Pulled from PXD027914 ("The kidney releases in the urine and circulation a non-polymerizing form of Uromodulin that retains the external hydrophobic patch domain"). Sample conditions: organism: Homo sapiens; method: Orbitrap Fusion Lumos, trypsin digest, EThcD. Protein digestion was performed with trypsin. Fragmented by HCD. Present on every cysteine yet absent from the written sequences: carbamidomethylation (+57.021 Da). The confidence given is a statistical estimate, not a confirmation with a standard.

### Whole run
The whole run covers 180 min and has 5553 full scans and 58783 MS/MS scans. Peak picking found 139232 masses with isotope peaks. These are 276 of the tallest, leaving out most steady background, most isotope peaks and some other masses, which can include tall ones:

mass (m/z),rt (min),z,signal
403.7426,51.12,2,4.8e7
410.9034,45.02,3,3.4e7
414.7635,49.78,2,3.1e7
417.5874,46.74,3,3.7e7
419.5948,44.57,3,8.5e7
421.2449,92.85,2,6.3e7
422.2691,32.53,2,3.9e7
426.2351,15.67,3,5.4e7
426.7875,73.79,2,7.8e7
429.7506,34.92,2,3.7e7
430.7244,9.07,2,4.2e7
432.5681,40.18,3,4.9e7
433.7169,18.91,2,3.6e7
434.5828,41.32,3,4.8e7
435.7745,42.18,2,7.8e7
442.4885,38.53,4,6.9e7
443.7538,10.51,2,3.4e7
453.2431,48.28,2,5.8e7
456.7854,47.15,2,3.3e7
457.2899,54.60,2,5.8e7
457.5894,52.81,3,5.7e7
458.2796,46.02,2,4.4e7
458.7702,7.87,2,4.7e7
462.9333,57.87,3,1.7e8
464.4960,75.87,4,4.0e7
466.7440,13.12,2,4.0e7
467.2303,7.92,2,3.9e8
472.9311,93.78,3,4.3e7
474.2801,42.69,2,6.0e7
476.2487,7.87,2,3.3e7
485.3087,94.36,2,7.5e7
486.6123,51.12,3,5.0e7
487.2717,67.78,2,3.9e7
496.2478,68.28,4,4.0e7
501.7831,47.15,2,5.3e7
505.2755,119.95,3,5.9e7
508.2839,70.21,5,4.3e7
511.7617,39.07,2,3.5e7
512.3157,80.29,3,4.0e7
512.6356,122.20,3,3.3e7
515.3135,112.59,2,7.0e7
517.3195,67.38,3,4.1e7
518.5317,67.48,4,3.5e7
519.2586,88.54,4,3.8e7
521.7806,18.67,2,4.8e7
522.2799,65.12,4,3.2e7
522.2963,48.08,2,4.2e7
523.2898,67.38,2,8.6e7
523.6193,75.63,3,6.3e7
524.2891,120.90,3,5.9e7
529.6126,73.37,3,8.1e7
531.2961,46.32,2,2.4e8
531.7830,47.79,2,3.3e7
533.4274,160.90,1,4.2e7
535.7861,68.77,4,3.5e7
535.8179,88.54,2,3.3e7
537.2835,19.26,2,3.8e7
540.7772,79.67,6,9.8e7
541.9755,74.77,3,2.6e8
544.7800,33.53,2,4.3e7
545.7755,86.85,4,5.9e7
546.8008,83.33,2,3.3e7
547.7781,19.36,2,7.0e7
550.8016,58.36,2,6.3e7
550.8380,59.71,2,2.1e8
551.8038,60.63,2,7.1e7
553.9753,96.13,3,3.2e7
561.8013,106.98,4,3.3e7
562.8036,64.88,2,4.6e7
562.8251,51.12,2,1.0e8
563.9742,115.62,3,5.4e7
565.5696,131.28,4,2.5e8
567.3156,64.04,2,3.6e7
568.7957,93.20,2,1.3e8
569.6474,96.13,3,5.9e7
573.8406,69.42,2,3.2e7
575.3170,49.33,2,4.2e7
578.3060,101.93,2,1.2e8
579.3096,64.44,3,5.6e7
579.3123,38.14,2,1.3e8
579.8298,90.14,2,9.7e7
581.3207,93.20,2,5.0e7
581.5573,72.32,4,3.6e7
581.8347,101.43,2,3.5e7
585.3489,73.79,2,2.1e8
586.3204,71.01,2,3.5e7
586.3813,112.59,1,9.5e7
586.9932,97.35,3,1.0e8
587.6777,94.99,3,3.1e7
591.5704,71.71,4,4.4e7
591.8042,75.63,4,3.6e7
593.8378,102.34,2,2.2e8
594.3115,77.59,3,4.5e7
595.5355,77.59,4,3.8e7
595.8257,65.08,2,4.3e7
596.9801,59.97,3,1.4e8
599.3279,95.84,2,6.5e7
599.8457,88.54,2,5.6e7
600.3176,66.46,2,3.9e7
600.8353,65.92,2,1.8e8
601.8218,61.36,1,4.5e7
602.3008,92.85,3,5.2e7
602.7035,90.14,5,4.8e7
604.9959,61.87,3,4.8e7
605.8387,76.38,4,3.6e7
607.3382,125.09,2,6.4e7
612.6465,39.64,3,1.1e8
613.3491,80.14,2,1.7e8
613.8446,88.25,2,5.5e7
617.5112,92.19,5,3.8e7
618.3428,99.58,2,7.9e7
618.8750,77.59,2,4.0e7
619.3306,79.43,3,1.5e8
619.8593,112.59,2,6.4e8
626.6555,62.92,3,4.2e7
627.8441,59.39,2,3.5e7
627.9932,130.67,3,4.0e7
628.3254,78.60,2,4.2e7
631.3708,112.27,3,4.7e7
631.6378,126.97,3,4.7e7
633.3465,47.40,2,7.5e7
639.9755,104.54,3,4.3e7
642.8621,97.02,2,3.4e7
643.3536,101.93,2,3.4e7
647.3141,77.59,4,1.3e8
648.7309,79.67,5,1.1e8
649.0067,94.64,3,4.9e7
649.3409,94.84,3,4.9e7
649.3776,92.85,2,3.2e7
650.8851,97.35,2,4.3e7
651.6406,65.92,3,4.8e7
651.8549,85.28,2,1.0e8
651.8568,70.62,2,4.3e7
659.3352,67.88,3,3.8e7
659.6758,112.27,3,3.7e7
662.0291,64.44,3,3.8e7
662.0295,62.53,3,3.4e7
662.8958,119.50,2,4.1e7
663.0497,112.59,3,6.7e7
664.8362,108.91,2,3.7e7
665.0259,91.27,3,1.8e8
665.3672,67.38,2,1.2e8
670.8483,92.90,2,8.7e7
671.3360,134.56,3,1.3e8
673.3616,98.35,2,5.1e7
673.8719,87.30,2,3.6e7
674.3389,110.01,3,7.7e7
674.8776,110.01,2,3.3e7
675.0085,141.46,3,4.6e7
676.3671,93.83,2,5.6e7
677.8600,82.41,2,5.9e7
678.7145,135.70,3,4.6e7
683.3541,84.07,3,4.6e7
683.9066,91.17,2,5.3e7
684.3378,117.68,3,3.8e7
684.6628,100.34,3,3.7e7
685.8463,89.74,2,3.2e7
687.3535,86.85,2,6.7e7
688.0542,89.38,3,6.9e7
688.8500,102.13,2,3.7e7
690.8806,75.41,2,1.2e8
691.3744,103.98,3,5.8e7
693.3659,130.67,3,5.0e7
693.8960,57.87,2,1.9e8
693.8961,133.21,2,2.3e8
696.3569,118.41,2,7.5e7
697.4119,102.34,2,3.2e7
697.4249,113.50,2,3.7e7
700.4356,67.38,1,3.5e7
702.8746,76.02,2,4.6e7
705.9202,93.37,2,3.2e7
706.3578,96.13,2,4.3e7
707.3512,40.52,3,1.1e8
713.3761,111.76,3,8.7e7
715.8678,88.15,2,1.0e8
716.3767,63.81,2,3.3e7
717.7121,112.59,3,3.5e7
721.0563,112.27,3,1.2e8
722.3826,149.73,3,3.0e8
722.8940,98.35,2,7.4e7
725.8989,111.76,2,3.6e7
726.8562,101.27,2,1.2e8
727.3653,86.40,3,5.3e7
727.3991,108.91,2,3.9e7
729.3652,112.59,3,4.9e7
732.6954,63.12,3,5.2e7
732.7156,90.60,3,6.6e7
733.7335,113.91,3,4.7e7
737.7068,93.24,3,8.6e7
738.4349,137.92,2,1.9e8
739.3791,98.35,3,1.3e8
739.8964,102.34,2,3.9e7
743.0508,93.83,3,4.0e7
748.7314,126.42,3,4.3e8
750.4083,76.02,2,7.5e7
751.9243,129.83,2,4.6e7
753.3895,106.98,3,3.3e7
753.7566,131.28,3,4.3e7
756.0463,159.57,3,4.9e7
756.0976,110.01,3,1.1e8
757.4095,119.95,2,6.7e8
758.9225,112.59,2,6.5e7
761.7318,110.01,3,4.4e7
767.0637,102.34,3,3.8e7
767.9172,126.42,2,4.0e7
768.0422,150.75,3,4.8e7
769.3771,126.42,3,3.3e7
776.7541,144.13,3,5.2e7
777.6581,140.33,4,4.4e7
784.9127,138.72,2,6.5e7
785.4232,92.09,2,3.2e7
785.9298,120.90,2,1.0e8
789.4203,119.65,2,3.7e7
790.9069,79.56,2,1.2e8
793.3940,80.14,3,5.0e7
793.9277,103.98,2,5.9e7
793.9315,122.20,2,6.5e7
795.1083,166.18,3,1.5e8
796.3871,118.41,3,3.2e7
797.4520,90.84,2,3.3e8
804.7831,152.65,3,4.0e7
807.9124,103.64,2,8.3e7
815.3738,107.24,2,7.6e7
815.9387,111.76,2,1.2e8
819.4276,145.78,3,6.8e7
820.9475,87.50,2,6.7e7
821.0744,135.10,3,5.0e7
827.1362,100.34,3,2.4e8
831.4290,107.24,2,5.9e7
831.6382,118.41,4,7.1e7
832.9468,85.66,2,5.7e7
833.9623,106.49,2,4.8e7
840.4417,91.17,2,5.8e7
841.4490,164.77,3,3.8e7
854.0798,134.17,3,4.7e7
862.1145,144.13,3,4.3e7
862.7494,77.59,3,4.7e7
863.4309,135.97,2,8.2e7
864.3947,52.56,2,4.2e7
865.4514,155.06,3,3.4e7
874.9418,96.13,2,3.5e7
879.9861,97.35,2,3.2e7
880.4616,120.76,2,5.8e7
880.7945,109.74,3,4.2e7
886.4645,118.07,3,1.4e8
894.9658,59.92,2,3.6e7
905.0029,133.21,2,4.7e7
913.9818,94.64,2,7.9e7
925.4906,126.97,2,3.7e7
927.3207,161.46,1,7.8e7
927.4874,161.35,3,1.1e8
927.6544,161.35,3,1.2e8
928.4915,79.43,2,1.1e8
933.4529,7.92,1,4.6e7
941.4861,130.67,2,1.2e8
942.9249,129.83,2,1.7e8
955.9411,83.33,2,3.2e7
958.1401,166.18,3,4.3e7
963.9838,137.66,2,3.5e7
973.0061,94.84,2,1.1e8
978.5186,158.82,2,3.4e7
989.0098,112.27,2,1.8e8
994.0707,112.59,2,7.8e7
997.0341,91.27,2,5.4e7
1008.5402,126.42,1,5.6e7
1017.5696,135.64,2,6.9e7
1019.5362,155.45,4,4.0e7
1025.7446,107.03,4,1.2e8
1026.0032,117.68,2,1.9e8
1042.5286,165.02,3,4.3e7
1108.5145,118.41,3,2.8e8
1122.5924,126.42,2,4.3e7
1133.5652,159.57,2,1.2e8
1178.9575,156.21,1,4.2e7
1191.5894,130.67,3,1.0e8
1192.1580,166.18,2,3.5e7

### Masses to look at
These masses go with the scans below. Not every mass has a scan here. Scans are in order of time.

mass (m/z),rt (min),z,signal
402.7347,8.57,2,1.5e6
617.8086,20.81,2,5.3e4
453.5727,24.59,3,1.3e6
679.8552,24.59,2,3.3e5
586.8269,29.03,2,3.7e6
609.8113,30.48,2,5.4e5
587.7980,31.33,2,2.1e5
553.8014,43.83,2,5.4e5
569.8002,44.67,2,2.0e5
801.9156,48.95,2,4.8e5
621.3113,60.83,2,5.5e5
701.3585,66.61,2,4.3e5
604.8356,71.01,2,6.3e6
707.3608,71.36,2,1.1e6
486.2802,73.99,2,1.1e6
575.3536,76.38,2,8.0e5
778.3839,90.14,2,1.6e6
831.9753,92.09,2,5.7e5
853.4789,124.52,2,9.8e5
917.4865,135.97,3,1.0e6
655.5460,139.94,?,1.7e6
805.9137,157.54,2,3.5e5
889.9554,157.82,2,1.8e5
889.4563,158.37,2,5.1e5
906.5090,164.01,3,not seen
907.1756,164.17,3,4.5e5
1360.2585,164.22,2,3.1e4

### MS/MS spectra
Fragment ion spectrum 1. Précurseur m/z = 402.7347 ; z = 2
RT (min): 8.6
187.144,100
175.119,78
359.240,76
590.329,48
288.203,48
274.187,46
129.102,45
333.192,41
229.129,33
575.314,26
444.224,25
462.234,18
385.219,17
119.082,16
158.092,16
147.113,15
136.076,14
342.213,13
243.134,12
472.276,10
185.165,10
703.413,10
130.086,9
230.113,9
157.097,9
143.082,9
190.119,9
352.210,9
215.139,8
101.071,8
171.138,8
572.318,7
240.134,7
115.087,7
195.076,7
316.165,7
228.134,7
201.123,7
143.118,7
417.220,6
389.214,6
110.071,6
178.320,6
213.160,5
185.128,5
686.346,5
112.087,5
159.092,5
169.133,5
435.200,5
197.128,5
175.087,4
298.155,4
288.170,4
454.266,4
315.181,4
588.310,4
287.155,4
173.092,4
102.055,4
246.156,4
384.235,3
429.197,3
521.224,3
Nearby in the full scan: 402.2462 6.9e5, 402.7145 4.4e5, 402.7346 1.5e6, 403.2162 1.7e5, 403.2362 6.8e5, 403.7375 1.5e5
Shortlist:
- TVGTLWK (0.35)
- anything else (0.65)
Peak annotations:
129.10: y1-18
130.09: y1-17
147.11: y1
159.09: imm W
201.12: b2
240.13: b3-18
315.18: y2-18
316.17: y2-17
333.19: y2
352.21: y6^2
454.27: b5-18
472.28: b5
703.41: y6

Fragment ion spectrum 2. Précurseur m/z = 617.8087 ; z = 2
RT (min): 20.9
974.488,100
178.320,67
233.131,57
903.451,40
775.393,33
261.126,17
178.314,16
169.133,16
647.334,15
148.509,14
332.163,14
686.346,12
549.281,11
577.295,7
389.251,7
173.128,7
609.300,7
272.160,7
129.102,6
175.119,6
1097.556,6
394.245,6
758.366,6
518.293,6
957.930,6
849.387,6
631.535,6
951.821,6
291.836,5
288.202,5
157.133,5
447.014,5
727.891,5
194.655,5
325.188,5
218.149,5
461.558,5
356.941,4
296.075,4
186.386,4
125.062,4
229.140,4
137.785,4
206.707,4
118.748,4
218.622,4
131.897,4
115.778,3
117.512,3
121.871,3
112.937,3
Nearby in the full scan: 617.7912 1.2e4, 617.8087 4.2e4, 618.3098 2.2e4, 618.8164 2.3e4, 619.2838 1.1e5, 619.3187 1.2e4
Shortlist:
- M[Oxidation]IAQQEETIR (0.99)
Peak annotations:
175.12: y1
233.13: a2
261.13: b2
288.20: y2
332.16: b3
389.25: y3
518.29: y4
609.30: precursor-17^2
647.33: y5
758.37: y6-17
775.39: y6
903.45: y7
974.49: y8

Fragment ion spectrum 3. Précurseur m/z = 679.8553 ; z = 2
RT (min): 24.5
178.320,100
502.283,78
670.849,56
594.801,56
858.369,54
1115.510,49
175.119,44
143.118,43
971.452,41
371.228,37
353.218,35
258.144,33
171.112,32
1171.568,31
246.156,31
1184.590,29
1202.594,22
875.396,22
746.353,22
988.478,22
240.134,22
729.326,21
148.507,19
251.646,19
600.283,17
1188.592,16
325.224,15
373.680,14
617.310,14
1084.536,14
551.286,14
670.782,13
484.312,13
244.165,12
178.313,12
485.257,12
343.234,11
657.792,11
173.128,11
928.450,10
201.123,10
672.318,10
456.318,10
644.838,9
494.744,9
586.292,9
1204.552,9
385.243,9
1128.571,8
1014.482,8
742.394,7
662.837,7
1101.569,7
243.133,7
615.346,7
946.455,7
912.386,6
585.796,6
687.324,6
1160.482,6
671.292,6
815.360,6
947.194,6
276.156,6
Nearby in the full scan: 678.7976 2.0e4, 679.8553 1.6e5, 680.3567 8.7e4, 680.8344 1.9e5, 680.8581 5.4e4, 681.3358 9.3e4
Shortlist:
- AVSLIEEDNGRR (0.98)
Peak annotations:
143.12: a2
171.11: b2
173.13: internal SL-28
175.12: y1
201.12: internal SL
240.13: b3-18
243.13: internal IE
258.14: b3
343.23: a4
353.22: b4-18
371.23: b4
373.68: y6^2
456.32: a5
484.31: b5
485.26: y4-17
494.74: y8^2
502.28: y4
551.29: y9^2
585.80: y10-18^2
586.29: y10-17^2
594.80: y10^2
600.28: y5-17
617.31: y5
670.85: precursor-18^2
729.33: y6-17
742.39: b7
746.35: y6
858.37: y7-17
875.40: y7
988.48: y8
1084.54: y9-17
1101.57: y9
1171.57: y10-17
1184.59: b11
1188.59: y10

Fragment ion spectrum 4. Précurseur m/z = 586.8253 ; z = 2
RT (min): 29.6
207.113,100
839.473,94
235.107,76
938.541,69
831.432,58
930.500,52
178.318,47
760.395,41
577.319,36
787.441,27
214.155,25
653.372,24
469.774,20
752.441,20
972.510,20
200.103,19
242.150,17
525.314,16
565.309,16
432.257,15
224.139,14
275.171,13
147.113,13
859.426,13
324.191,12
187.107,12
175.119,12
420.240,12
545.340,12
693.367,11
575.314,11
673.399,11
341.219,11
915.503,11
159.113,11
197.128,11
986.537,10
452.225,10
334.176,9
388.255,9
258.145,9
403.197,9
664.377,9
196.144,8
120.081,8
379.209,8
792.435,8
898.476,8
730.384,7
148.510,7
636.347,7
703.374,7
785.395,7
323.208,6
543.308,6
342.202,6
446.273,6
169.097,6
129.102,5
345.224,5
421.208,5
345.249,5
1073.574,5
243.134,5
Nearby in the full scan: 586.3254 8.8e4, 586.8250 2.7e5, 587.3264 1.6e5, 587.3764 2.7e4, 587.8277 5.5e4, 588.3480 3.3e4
Shortlist:
- SFVSVQHLQK (0.99)
Peak annotations:
120.08: imm F
129.10: y1-18
147.11: y1
159.11: internal VS-28
169.10: internal VS-18
187.11: internal VS
207.11: a2
214.16: internal LQ-28
235.11: b2
242.15: internal LQ
258.15: y2-17
275.17: y2
334.18: b3
379.21: internal QHL
388.26: y3
403.20: b4-18
420.24: y7^2
421.21: b4
452.23: internal SVQH
469.77: y8^2
525.31: y4
543.31: y9^2
636.35: y5-17
653.37: y5
752.44: y6
785.40: b7
839.47: y7
898.48: b8
938.54: y8

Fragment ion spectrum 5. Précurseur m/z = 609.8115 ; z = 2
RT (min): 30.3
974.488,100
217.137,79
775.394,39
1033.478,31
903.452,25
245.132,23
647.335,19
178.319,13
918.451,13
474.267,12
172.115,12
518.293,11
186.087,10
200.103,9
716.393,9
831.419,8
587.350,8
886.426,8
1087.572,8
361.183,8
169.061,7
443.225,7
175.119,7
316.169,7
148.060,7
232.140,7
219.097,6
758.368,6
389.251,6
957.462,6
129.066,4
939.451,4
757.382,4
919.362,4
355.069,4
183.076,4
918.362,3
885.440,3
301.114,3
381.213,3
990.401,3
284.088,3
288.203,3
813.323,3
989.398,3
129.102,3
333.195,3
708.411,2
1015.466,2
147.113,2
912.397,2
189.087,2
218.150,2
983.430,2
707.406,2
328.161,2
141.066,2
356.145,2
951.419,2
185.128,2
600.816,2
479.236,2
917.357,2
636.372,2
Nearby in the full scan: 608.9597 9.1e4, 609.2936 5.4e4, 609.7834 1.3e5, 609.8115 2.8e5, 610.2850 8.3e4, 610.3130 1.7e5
Compared with scan 2, the neutral mass is about 15.99 Da lighter. The peaks in common include scan 2's y1, y2, y3, y4, y5, y6, y7 and y8. Shifted by that mass: that scan's b2 to 245.13, b3 to 316.17.
Shortlist:
- MIAQQEETIR (0.99)
Peak annotations:
175.12: y1
185.13: internal IA
200.10: internal AQ
217.14: a2
245.13: b2
288.20: y2
316.17: b3
328.16: internal AQQ
389.25: y3
443.23: y7-18^2
479.24: y8-17^2
518.29: y4
647.34: y5
757.38: y6-18
758.37: y6-17
775.39: y6
885.44: y7-18
886.43: y7-17
903.45: y7
957.46: y8-17
974.49: y8
1087.57: y9

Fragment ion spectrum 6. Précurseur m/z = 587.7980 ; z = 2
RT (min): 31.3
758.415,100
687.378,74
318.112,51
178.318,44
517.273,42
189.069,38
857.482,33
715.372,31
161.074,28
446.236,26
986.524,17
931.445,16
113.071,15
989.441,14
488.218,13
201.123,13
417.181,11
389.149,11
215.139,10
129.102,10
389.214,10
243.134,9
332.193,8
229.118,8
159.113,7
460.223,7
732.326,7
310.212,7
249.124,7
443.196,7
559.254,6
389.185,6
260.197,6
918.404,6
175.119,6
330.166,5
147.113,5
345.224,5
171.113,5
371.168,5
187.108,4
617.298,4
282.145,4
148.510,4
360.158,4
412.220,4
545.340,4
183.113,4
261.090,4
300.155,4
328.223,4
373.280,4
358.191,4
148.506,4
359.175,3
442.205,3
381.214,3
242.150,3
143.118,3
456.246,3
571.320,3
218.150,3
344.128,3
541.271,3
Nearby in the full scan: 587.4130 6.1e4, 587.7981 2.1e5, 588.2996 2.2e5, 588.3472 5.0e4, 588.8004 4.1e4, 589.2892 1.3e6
Shortlist:
- GMEVAVAAGGGGAK (0.99)
Peak annotations:
129.10: y1-18
143.12: internal VA-28
147.11: y1
161.07: a2
171.11: internal VA
189.07: b2
201.12: y2-17
218.15: y2
229.12: internal EV
242.15: internal AVA
261.09: internal ME
282.15: internal EVA-18
300.16: internal EVA
318.11: b3
332.19: y4
360.16: internal MEV
389.19: a4
389.21: y5
417.18: b4
446.24: y6
460.22: a5
488.22: b5
517.27: y7
687.38: y9
758.42: y10
857.48: y11
986.52: y12

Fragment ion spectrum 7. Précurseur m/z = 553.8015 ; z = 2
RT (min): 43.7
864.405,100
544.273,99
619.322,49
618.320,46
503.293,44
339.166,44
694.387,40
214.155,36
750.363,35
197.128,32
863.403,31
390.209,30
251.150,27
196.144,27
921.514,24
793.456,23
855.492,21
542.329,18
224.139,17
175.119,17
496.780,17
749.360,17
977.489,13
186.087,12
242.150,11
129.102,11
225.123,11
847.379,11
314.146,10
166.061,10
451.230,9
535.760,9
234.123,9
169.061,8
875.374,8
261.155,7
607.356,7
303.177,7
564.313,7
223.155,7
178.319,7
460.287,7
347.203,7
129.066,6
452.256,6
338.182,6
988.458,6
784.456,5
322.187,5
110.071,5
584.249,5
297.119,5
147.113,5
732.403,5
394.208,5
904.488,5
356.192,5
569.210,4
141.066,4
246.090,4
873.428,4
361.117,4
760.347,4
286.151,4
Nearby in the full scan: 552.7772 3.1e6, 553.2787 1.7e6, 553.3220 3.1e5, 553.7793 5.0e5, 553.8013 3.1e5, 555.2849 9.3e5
Shortlist:
- GQQVSFIATR (0.99)
Peak annotations:
169.06: b2-17
175.12: y1
186.09: b2
286.15: a3
297.12: b3-17
314.15: b3
347.20: y3
452.26: y8-18^2
460.29: y4
607.36: y5
694.39: y6
793.46: y7
904.49: y8-17
921.51: y8

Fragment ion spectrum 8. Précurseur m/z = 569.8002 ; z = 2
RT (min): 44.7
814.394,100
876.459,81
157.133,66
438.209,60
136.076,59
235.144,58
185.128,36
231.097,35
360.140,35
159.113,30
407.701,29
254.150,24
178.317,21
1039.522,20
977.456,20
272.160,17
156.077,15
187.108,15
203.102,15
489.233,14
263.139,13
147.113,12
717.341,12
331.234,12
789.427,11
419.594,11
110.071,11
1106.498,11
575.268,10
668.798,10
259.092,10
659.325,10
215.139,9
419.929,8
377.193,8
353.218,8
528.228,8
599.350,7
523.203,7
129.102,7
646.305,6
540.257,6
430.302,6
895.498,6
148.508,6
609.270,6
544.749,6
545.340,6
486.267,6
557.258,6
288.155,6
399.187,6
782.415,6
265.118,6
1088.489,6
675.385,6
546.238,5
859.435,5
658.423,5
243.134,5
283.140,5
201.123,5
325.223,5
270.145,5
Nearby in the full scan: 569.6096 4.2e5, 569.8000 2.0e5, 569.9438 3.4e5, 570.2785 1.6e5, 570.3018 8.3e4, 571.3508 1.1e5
Shortlist:
- VYSNNMVALK (0.99)
Peak annotations:
129.10: y1-18
136.08: imm Y
147.11: y1
235.14: a2
263.14: b2
331.23: y3
430.30: y4
675.39: y6
789.43: y7
859.44: y8-17
876.46: y8
1039.52: y9

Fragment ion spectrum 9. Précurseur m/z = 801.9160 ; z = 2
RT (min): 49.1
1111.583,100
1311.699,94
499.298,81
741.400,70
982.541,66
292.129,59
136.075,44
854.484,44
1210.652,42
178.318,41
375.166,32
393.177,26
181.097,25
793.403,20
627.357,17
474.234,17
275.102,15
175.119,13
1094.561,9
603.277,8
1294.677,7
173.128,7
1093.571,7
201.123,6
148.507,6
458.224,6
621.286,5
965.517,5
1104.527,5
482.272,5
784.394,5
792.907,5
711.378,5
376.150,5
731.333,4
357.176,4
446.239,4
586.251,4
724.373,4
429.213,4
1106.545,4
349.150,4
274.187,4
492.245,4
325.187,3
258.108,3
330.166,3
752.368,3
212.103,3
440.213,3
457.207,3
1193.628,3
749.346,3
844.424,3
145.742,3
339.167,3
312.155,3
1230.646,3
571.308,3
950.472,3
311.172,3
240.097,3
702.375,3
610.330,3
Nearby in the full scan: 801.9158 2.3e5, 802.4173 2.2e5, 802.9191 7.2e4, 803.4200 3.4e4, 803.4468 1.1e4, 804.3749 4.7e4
Shortlist:
- YQTVEQINQPQVR (0.99)
Peak annotations:
136.08: imm Y
173.13: internal TV-28
175.12: y1
201.12: internal TV
240.10: internal EQ-18
258.11: internal EQ
274.19: y2
275.10: b2-17
292.13: b2
312.16: internal TVE-18
325.19: internal PQV
330.17: internal TVE
339.17: internal VEQ-18
357.18: internal VEQ
375.17: b3-18
376.15: b3-17
393.18: b3
458.22: internal QTVE
474.23: b4-18
482.27: y4-17
492.25: b4
499.30: y4
603.28: b5-18
610.33: y5-17
621.29: b5
627.36: y5
711.38: y12-18^2
724.37: y6-17
731.33: b6-18
741.40: y6
749.35: b6
792.91: precursor-18^2
793.40: precursor-17^2
844.42: b7-18
854.48: y7
965.52: y8-17
982.54: y8
1093.57: y9-18
1094.56: y9-17
1104.53: b9
1111.58: y9
1193.63: y10-17
1210.65: y10
1294.68: y11-17
1311.70: y11

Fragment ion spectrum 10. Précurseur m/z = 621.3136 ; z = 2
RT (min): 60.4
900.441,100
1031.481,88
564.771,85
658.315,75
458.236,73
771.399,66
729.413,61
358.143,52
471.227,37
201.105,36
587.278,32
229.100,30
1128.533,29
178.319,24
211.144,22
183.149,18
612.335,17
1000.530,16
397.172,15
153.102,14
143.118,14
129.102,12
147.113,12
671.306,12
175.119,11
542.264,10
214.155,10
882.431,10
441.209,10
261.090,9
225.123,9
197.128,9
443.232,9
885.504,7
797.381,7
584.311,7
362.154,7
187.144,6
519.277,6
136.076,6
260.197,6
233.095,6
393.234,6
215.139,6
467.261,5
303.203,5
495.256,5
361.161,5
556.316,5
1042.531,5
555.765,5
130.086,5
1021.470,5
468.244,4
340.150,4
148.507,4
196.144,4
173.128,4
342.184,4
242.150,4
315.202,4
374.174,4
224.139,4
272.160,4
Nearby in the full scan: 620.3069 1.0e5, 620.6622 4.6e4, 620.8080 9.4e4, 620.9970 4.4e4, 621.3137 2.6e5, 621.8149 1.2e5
Shortlist:
- IPMELAEPGER (0.99)
Peak annotations:
175.12: y1
183.15: a2
201.11: internal PM-28
211.14: b2
229.10: internal PM
233.10: internal ME-28
261.09: internal ME
342.18: b3
358.14: internal PME
374.17: internal MEL
441.21: y4-17
443.23: a4
458.24: y4
471.23: b4
542.26: internal PMELA
555.77: y10-18^2
556.32: a5
564.77: y10^2
584.31: b5
587.28: y5
658.32: y6
671.31: internal PMELAE
771.40: y7
882.43: y8-18
900.44: y8
1031.48: y9
1128.53: y10

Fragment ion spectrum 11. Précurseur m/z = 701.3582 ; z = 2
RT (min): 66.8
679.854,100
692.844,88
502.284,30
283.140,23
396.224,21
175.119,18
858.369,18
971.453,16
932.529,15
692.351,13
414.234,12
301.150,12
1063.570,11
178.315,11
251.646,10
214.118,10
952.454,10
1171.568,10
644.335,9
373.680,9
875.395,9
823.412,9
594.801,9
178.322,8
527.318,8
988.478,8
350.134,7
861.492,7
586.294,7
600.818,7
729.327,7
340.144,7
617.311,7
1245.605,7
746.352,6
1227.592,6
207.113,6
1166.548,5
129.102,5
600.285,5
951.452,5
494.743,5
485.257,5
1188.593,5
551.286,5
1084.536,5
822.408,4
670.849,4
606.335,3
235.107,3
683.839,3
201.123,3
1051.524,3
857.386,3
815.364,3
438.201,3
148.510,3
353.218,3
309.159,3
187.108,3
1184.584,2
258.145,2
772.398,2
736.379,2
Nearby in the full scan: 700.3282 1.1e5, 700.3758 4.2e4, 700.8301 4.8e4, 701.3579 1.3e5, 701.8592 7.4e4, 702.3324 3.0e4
Relative to scan 3, this peptide measures about 43.01 Da heavier. The peaks in common include scan 3's y6, y6^2, y7, y8, y8^2, y9^2, y10 and y10^2. Shifted by that mass: that scan's b2 to 214.12, b3 to 301.15, b4 to 414.23, b5 to 527.32, b11 to 1227.59.
Shortlist:
- [Carbamyl]-AVSLIEEDNGRR (0.90)
Peak annotations:
175.12: y1
187.11: internal VS
201.12: internal SL
214.12: b2
283.14: b3-18
301.15: b3
373.68: y6^2
396.22: b4-18
414.23: b4
438.20: y7^2
485.26: y4-17
494.74: y8^2
502.28: y4
527.32: b5
551.29: y9^2
586.29: y10-17^2
594.80: y10^2
600.29: y5-17
617.31: y5
644.34: y11^2
692.35: precursor-18^2
692.84: precursor-17^2
729.33: y6-17
746.35: y6
857.39: y7-18
858.37: y7-17
875.40: y7
971.45: y8-17
988.48: y8
1084.54: y9-17
1171.57: y10-17
1188.59: y10
1227.59: b11

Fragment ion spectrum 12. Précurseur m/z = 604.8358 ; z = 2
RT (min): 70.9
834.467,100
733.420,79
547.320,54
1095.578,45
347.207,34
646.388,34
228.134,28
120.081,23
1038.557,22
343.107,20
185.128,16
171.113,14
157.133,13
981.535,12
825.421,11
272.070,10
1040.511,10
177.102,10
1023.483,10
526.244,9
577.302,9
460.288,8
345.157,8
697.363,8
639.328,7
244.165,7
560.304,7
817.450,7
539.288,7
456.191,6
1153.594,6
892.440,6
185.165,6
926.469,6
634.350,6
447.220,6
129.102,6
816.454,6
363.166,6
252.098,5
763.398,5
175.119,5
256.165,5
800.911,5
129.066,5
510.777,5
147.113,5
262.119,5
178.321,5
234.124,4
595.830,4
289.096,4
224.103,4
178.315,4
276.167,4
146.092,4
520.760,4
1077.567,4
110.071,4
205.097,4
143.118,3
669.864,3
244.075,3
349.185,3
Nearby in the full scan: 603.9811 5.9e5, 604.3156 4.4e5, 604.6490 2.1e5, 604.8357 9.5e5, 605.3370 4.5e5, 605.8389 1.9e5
Shortlist:
- LGGFTSVSIATR (0.99)
Peak annotations:
120.08: imm F
143.12: a2
157.13: internal IA-28
171.11: b2
175.12: y1
177.10: internal GF-28
185.13: internal IA
205.10: internal GF
228.13: b3
262.12: internal GGF
276.17: y2
347.21: y3
363.17: internal GGFT
460.29: y4
510.78: y10-18^2
539.29: y11-18^2
547.32: y5
595.83: precursor-18^2
646.39: y6
733.42: y7
816.45: y8-18
834.47: y8
981.54: y9
1038.56: y10
1077.57: y11-18
1095.58: y11

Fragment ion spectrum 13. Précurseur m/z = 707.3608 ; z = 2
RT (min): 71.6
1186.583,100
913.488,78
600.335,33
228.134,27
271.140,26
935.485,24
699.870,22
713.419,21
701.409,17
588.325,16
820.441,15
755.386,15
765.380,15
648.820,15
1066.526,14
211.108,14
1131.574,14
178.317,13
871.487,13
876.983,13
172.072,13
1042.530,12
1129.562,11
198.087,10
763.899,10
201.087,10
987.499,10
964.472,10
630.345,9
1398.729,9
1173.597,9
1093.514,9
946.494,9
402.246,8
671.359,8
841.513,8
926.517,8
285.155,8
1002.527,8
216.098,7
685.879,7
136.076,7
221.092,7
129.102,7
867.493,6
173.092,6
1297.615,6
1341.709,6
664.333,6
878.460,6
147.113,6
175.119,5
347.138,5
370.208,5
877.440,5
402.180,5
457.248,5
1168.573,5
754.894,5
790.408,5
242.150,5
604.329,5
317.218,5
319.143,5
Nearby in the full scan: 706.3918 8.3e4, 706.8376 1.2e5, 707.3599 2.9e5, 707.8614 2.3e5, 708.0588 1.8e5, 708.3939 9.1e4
Shortlist:
- VQGSEPDIWLNR (0.99)
Peak annotations:
175.12: y1
211.11: b2-17
228.13: b2
285.16: b3
402.25: y3
457.25: y7^2
588.33: y4
648.82: y11-18^2
701.41: y5
913.49: y7
1042.53: y8
1129.56: y9
1168.57: y10-18
1186.58: y10
1297.62: y11-17

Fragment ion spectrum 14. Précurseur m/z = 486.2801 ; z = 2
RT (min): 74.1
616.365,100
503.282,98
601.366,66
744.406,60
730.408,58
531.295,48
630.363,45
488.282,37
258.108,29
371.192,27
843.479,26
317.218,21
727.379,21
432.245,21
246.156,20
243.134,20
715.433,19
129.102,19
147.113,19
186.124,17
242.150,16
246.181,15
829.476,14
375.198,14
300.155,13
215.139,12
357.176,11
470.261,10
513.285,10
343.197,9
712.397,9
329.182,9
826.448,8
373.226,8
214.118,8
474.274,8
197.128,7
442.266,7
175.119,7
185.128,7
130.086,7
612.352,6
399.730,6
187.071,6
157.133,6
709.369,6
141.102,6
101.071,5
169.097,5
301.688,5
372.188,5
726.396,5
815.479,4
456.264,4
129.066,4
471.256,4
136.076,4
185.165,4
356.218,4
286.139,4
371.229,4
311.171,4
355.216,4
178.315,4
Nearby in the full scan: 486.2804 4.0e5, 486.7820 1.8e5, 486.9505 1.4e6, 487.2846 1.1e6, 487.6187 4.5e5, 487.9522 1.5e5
Shortlist:
- GALELLEAR (0.75)
- GALELIEAR (0.25)
Peak annotations (top candidate):
101.07: a2
129.07: b2
175.12: y1
242.15: b3
246.16: y2
343.20: a4
356.22: internal LEL
371.19: b4
375.20: y3
471.26: y4-17
488.28: y4
601.37: y5
712.40: y6-18
726.40: b7
730.41: y6
Further peaks fit a co-eluting peptide: KMLTGVNVLADAVK (3+, m/z 486.95): y1 147.11, y2 246.18, y3 317.22, b3 373.23, y4 432.25, b4 474.27, y5 503.28, b5 531.30, y6 616.37, b6 630.36, y7 715.43, b7 744.41, y8 829.48, b8 843.48

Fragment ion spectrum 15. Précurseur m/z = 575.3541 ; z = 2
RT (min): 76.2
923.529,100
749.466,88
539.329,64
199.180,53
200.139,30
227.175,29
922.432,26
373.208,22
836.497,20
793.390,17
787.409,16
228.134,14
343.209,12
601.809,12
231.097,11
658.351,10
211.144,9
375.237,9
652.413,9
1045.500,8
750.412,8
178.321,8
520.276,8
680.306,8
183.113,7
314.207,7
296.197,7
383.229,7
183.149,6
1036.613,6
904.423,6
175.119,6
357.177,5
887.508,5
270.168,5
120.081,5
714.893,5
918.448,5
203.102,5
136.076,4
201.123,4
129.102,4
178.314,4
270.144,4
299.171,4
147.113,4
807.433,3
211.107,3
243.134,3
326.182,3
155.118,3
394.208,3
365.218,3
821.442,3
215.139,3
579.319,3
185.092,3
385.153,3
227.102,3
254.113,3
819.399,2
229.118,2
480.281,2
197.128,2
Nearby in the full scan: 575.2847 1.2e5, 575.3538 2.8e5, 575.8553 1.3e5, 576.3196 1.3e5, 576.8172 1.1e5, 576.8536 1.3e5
Shortlist:
- LLSSPLPVPAR (0.99)
Peak annotations:
175.12: y1
183.11: internal LS-18
183.15: internal PL-28
185.09: internal SP
197.13: internal PV
199.18: a2
201.12: internal LS
211.14: internal PL
227.18: b2
270.17: y5^2
296.20: b3-18
314.21: b3
326.18: y3-17
343.21: y3
365.22: internal PVPA
375.24: y7^2
383.23: b4-18
480.28: b5-18
539.33: y5
652.41: y6
749.47: y7
836.50: y8
923.53: y9
1036.61: y10
Further peaks fit a co-eluting peptide: NLELCFPEK (2+, m/z 575.28): y1 147.11, b2 228.13, b3 357.18, y3 373.21, y4 520.28, y5 680.31, y6 793.39, y7 922.43

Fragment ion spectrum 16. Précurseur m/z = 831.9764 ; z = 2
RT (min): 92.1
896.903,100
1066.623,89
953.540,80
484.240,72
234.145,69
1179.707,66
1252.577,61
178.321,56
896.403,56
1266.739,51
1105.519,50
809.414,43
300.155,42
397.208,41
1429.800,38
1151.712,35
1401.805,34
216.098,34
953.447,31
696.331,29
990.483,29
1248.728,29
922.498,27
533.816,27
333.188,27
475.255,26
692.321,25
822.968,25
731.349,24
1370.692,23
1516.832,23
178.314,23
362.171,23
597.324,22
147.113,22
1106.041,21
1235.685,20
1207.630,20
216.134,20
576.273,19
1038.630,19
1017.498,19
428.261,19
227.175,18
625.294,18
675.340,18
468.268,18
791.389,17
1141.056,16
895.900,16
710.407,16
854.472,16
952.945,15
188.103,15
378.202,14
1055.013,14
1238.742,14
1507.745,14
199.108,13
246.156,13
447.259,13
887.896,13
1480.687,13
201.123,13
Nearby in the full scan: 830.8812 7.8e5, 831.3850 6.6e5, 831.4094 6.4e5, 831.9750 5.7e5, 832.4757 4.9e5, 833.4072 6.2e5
Shortlist:
- GLTRPELSVLISYSK (0.99)
Peak annotations:
147.11: y1
216.13: y2-18
234.15: y2
397.21: y3
428.26: b4
468.27: b9-18^2
484.24: y4
533.82: b10^2
597.32: y5
710.41: y6
822.97: precursor-18^2
854.47: b8
953.54: b9
1038.63: a10
1066.62: b10
1151.71: a11
1179.71: b11
1235.69: y11
1238.74: a12
1248.73: b12-18
1266.74: b12
1401.81: a13
1429.80: b13
1516.83: b14

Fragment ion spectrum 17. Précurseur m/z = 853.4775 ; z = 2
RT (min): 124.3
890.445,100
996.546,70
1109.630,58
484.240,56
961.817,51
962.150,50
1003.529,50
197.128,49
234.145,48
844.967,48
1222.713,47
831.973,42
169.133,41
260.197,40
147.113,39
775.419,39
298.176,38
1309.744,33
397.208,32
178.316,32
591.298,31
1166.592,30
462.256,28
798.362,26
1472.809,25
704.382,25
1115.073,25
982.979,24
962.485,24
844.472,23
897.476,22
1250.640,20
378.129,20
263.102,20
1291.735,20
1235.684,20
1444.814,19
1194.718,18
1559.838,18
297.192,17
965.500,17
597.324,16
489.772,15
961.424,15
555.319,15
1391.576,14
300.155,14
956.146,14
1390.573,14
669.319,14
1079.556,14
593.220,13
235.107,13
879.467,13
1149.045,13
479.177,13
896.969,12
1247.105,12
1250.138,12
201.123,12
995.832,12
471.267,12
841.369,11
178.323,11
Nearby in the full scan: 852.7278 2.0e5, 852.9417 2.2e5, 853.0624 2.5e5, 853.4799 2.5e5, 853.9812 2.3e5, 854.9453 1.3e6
Shortlist:
- [Carbamyl]-GLTRPELSVLISYSK (0.35)
- anything else (0.65)
Peak annotations:
147.11: y1
234.15: y2
397.21: y3
471.27: b4
484.24: y4
489.77: b9-18^2
555.32: b10^2
597.32: y5
844.47: precursor-18^2
844.97: precursor-17^2
879.47: b8-18
897.48: b8
996.55: b9
1109.63: b10
1194.72: a11
1222.71: b11
1235.68: y11
1291.74: b12-18
1309.74: b12
1444.81: a13
1472.81: b13
1559.84: b14

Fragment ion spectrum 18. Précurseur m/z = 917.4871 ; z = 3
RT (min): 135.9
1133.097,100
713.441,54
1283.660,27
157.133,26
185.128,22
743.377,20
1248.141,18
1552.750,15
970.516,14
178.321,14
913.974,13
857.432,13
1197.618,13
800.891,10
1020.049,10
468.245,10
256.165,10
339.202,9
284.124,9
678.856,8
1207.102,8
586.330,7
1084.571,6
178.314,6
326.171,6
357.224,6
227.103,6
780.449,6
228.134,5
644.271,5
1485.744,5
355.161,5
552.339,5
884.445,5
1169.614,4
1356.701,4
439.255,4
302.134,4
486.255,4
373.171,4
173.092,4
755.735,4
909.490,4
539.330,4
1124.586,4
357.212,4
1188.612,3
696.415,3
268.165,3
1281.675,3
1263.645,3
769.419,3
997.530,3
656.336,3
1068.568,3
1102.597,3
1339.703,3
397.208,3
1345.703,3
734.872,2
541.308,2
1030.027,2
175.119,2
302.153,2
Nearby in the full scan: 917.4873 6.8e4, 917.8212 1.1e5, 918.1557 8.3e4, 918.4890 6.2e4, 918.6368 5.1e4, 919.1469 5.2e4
Shortlist:
- AIATEPEVLLLDEPCSALDPIATRR (0.99)
Peak annotations:
157.13: a2
173.09: internal AT
175.12: y1
185.13: b2
227.10: internal EP
256.17: b3
284.12: internal ATE-18
302.13: internal ATE
326.17: internal PEV
339.20: b4-18
357.21: b4
357.22: y6^2
397.21: internal ALDP
439.26: internal PEVL
468.25: b5-18
486.26: b5
539.33: internal PIATR
541.31: y10-18^2
552.34: internal PEVLL
644.27: internal PCSALD
678.86: y12^2
696.42: y6-17
713.44: y6
743.38: y13^2
800.89: y14^2
857.43: y15^2
913.97: y16^2
970.52: y17^2
1020.05: y18^2
1084.57: y19^2
1124.59: y20-17^2
1133.10: y20^2
1188.61: y21-18^2
1197.62: y21^2
1248.14: y22^2
1283.66: y23^2
1356.70: y12
1485.74: y13

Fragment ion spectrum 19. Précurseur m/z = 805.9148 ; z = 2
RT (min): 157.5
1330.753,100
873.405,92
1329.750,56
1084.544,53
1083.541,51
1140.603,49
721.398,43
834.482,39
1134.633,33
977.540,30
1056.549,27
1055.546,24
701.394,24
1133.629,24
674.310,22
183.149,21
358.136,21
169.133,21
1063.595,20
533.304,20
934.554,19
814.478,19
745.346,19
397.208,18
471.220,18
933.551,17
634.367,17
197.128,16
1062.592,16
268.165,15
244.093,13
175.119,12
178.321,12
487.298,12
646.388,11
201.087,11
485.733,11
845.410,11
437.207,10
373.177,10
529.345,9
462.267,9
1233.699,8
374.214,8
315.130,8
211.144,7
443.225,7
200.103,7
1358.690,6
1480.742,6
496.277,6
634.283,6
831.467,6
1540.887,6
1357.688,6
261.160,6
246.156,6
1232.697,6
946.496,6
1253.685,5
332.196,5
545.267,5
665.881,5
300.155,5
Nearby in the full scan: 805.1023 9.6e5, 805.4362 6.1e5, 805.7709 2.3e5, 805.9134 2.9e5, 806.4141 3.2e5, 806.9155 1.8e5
Shortlist:
- [Carbamyl]-AENIYYIGDLIQR (0.85)
- anything else (0.15)
Peak annotations:
175.12: y1
244.09: b2
358.14: b3
443.23: a4
471.22: b4
529.35: y4
634.28: b5
701.39: y6
814.48: y7
977.54: y8
1140.60: y9
1253.69: y10

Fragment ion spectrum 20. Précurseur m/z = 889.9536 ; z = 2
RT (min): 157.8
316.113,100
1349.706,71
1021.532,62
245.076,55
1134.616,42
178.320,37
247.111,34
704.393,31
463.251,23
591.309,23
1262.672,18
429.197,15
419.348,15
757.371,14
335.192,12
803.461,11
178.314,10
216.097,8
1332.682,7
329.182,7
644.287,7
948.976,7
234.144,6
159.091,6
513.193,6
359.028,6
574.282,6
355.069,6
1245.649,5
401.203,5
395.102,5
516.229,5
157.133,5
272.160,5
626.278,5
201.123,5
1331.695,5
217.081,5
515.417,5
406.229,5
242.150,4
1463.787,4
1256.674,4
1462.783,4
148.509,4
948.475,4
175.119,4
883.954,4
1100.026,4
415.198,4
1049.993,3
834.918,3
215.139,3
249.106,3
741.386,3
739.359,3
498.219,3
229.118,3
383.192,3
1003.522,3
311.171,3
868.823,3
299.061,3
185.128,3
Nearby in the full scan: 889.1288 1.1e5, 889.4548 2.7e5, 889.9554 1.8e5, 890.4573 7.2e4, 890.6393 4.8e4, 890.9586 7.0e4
Shortlist:
- DEAISQLMSVIQGATSK picked at isotope +1 (0.99)
Peak annotations:
157.13: internal AI-28
185.13: internal AI
201.12: internal IS
216.10: internal SQ
217.08: a2
234.14: y2
242.15: internal QL
245.08: b2
272.16: internal AIS
311.17: internal ISQ-18
316.11: b3
329.18: internal ISQ
335.19: y3
401.20: a4
406.23: y4
429.20: b4
463.25: y5
498.22: b5-18
516.23: b5
574.28: y6-17
591.31: y6
626.28: b6-18
644.29: b6
704.39: y7
739.36: b7-18
757.37: b7
803.46: y8
1003.52: y10-18
1021.53: y10
1134.62: y11
1245.65: y12-17
1262.67: y12
1331.70: y13-18
1332.68: y13-17
1349.71: y13
1462.78: y14
1463.79: y14 isotope

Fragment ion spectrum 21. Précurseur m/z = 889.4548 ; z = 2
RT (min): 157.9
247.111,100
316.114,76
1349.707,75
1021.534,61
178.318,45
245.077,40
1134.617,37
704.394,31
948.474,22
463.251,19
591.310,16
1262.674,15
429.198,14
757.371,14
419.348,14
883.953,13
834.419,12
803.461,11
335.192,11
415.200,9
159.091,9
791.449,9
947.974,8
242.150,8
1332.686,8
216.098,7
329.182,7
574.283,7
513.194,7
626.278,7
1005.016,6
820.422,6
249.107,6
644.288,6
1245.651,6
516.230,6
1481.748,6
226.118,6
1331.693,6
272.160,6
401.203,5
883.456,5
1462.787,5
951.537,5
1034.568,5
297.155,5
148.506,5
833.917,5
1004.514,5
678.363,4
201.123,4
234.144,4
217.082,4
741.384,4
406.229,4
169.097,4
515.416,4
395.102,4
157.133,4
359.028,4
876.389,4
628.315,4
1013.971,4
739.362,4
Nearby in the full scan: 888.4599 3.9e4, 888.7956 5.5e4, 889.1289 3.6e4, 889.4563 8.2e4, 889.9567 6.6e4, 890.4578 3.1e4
Shortlist:
- DEAISQLMSVIQGATSK (0.99)
Peak annotations:
201.12: internal IS
216.10: internal SQ
217.08: a2
234.14: y2
242.15: internal QL
245.08: b2
272.16: internal AIS
316.11: b3
329.18: internal ISQ
335.19: y3
401.20: a4
406.23: y4
429.20: b4
463.25: y5
516.23: b5
574.28: y6-17
591.31: y6
626.28: b6-18
644.29: b6
704.39: y7
739.36: b7-18
757.37: b7
803.46: y8
1004.51: y10-17
1021.53: y10
1134.62: y11
1245.65: y12-17
1262.67: y12
1331.69: y13-18
1332.69: y13-17
1349.71: y13
1462.79: y14
Further peaks fit a co-eluting peptide: MKSLAFIKDPDAYWVEIIQPAPM (3+, m/z 888.46): y2 247.11, y4 415.20, b6 678.36, b7 791.45, b9 1034.57

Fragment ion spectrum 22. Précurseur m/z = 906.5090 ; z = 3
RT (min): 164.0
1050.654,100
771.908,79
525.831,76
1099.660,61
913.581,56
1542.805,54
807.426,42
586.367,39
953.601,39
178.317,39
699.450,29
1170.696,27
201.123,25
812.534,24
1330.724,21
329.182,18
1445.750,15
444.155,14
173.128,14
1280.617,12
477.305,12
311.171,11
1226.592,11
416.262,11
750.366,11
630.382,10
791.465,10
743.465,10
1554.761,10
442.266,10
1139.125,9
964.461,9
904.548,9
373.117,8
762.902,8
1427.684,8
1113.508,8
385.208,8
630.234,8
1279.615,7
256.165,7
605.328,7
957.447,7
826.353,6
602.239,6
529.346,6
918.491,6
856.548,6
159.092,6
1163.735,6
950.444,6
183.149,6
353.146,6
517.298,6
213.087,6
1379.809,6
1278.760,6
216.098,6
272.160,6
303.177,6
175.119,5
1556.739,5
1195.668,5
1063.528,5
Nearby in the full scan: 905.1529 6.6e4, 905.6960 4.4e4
Shortlist:
- LSQLYVDVKEYTDLPPLLLEQIK (0.99)
Peak annotations:
173.13: a2
201.12: b2
311.17: b3-18
329.18: b3
442.27: b4
477.31: y8^2
517.30: y4
525.83: y9^2
605.33: b5
630.38: y5
743.47: y6
856.55: y7
918.49: b8
953.60: y8
1050.65: y9
1163.74: y10
1278.76: y11
1379.81: y12
1554.76: b13
Further peaks fit a co-eluting peptide: SLAPDCAWTLLGLIQR (2+, m/z 907.49): y1 175.12, b3 272.16, y2 303.18, y3 416.26, y4 529.35, y5 586.37, y6 699.45, y7 812.53, y8 913.58, y9 1099.66, y10 1170.70, y11 1330.72, y12 1445.75, y13 1542.81

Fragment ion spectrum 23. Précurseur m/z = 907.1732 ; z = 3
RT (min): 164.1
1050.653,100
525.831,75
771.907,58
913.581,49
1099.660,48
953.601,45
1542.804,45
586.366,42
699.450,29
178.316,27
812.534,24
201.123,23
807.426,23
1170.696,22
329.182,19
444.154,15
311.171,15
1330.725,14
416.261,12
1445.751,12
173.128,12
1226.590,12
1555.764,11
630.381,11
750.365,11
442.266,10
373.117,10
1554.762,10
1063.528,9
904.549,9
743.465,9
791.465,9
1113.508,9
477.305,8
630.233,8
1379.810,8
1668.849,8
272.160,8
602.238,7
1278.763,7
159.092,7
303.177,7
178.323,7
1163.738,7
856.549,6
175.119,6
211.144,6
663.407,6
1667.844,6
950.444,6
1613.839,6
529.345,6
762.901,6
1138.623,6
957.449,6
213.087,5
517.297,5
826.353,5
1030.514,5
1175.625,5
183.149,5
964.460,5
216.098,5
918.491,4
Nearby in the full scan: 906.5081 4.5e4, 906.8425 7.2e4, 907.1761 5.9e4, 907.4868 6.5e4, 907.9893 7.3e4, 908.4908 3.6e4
Shortlist:
- LSQLYVDVKEYTDLPPLLLEQIK picked at isotope +2 (0.99)
Peak annotations:
173.13: a2
201.12: b2
311.17: b3-18
329.18: b3
442.27: b4
477.31: y8^2
517.30: y4
525.83: y9^2
630.38: y5
663.41: internal PPLLLE
743.47: y6
856.55: y7
918.49: b8
953.60: y8
1050.65: y9
1138.62: y19^2
1163.74: y10
1175.63: b10
1278.76: y11
1379.81: y12
1554.76: b13
1555.76: b13 isotope
1667.84: b14
1668.85: b14 isotope

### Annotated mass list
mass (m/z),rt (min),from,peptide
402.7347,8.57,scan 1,TVGTLWK (only a guess)
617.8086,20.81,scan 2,M[Oxidation]IAQQEETIR
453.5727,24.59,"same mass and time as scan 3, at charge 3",AVSLIEEDNGRR
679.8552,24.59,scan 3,AVSLIEEDNGRR
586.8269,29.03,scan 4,SFVSVQHLQK
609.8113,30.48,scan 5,MIAQQEETIR
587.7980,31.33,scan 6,GMEVAVAAGGGGAK
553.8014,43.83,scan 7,GQQVSFIATR
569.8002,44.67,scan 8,VYSNNMVALK
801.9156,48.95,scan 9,YQTVEQINQPQVR
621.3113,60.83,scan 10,IPMELAEPGER
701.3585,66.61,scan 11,[Carbamyl]-AVSLIEEDNGRR
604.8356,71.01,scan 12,LGGFTSVSIATR
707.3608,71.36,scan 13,VQGSEPDIWLNR
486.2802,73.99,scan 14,GALELLEAR (I or L uncertain)
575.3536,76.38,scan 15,LLSSPLPVPAR
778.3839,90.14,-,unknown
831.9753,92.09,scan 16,GLTRPELSVLISYSK
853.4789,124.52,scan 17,[Carbamyl]-GLTRPELSVLISYSK (only a guess)
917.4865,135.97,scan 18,AIATEPEVLLLDEPCSALDPIATRR
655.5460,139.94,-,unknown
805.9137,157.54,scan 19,[Carbamyl]-AENIYYIGDLIQR
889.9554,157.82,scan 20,DEAISQLMSVIQGATSK picked at isotope +1
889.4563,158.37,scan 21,DEAISQLMSVIQGATSK
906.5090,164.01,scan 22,LSQLYVDVKEYTDLPPLLLEQIK
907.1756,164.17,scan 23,LSQLYVDVKEYTDLPPLLLEQIK picked at isotope +2
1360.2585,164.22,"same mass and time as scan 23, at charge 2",LSQLYVDVKEYTDLPPLLLEQIK picked at isotope +2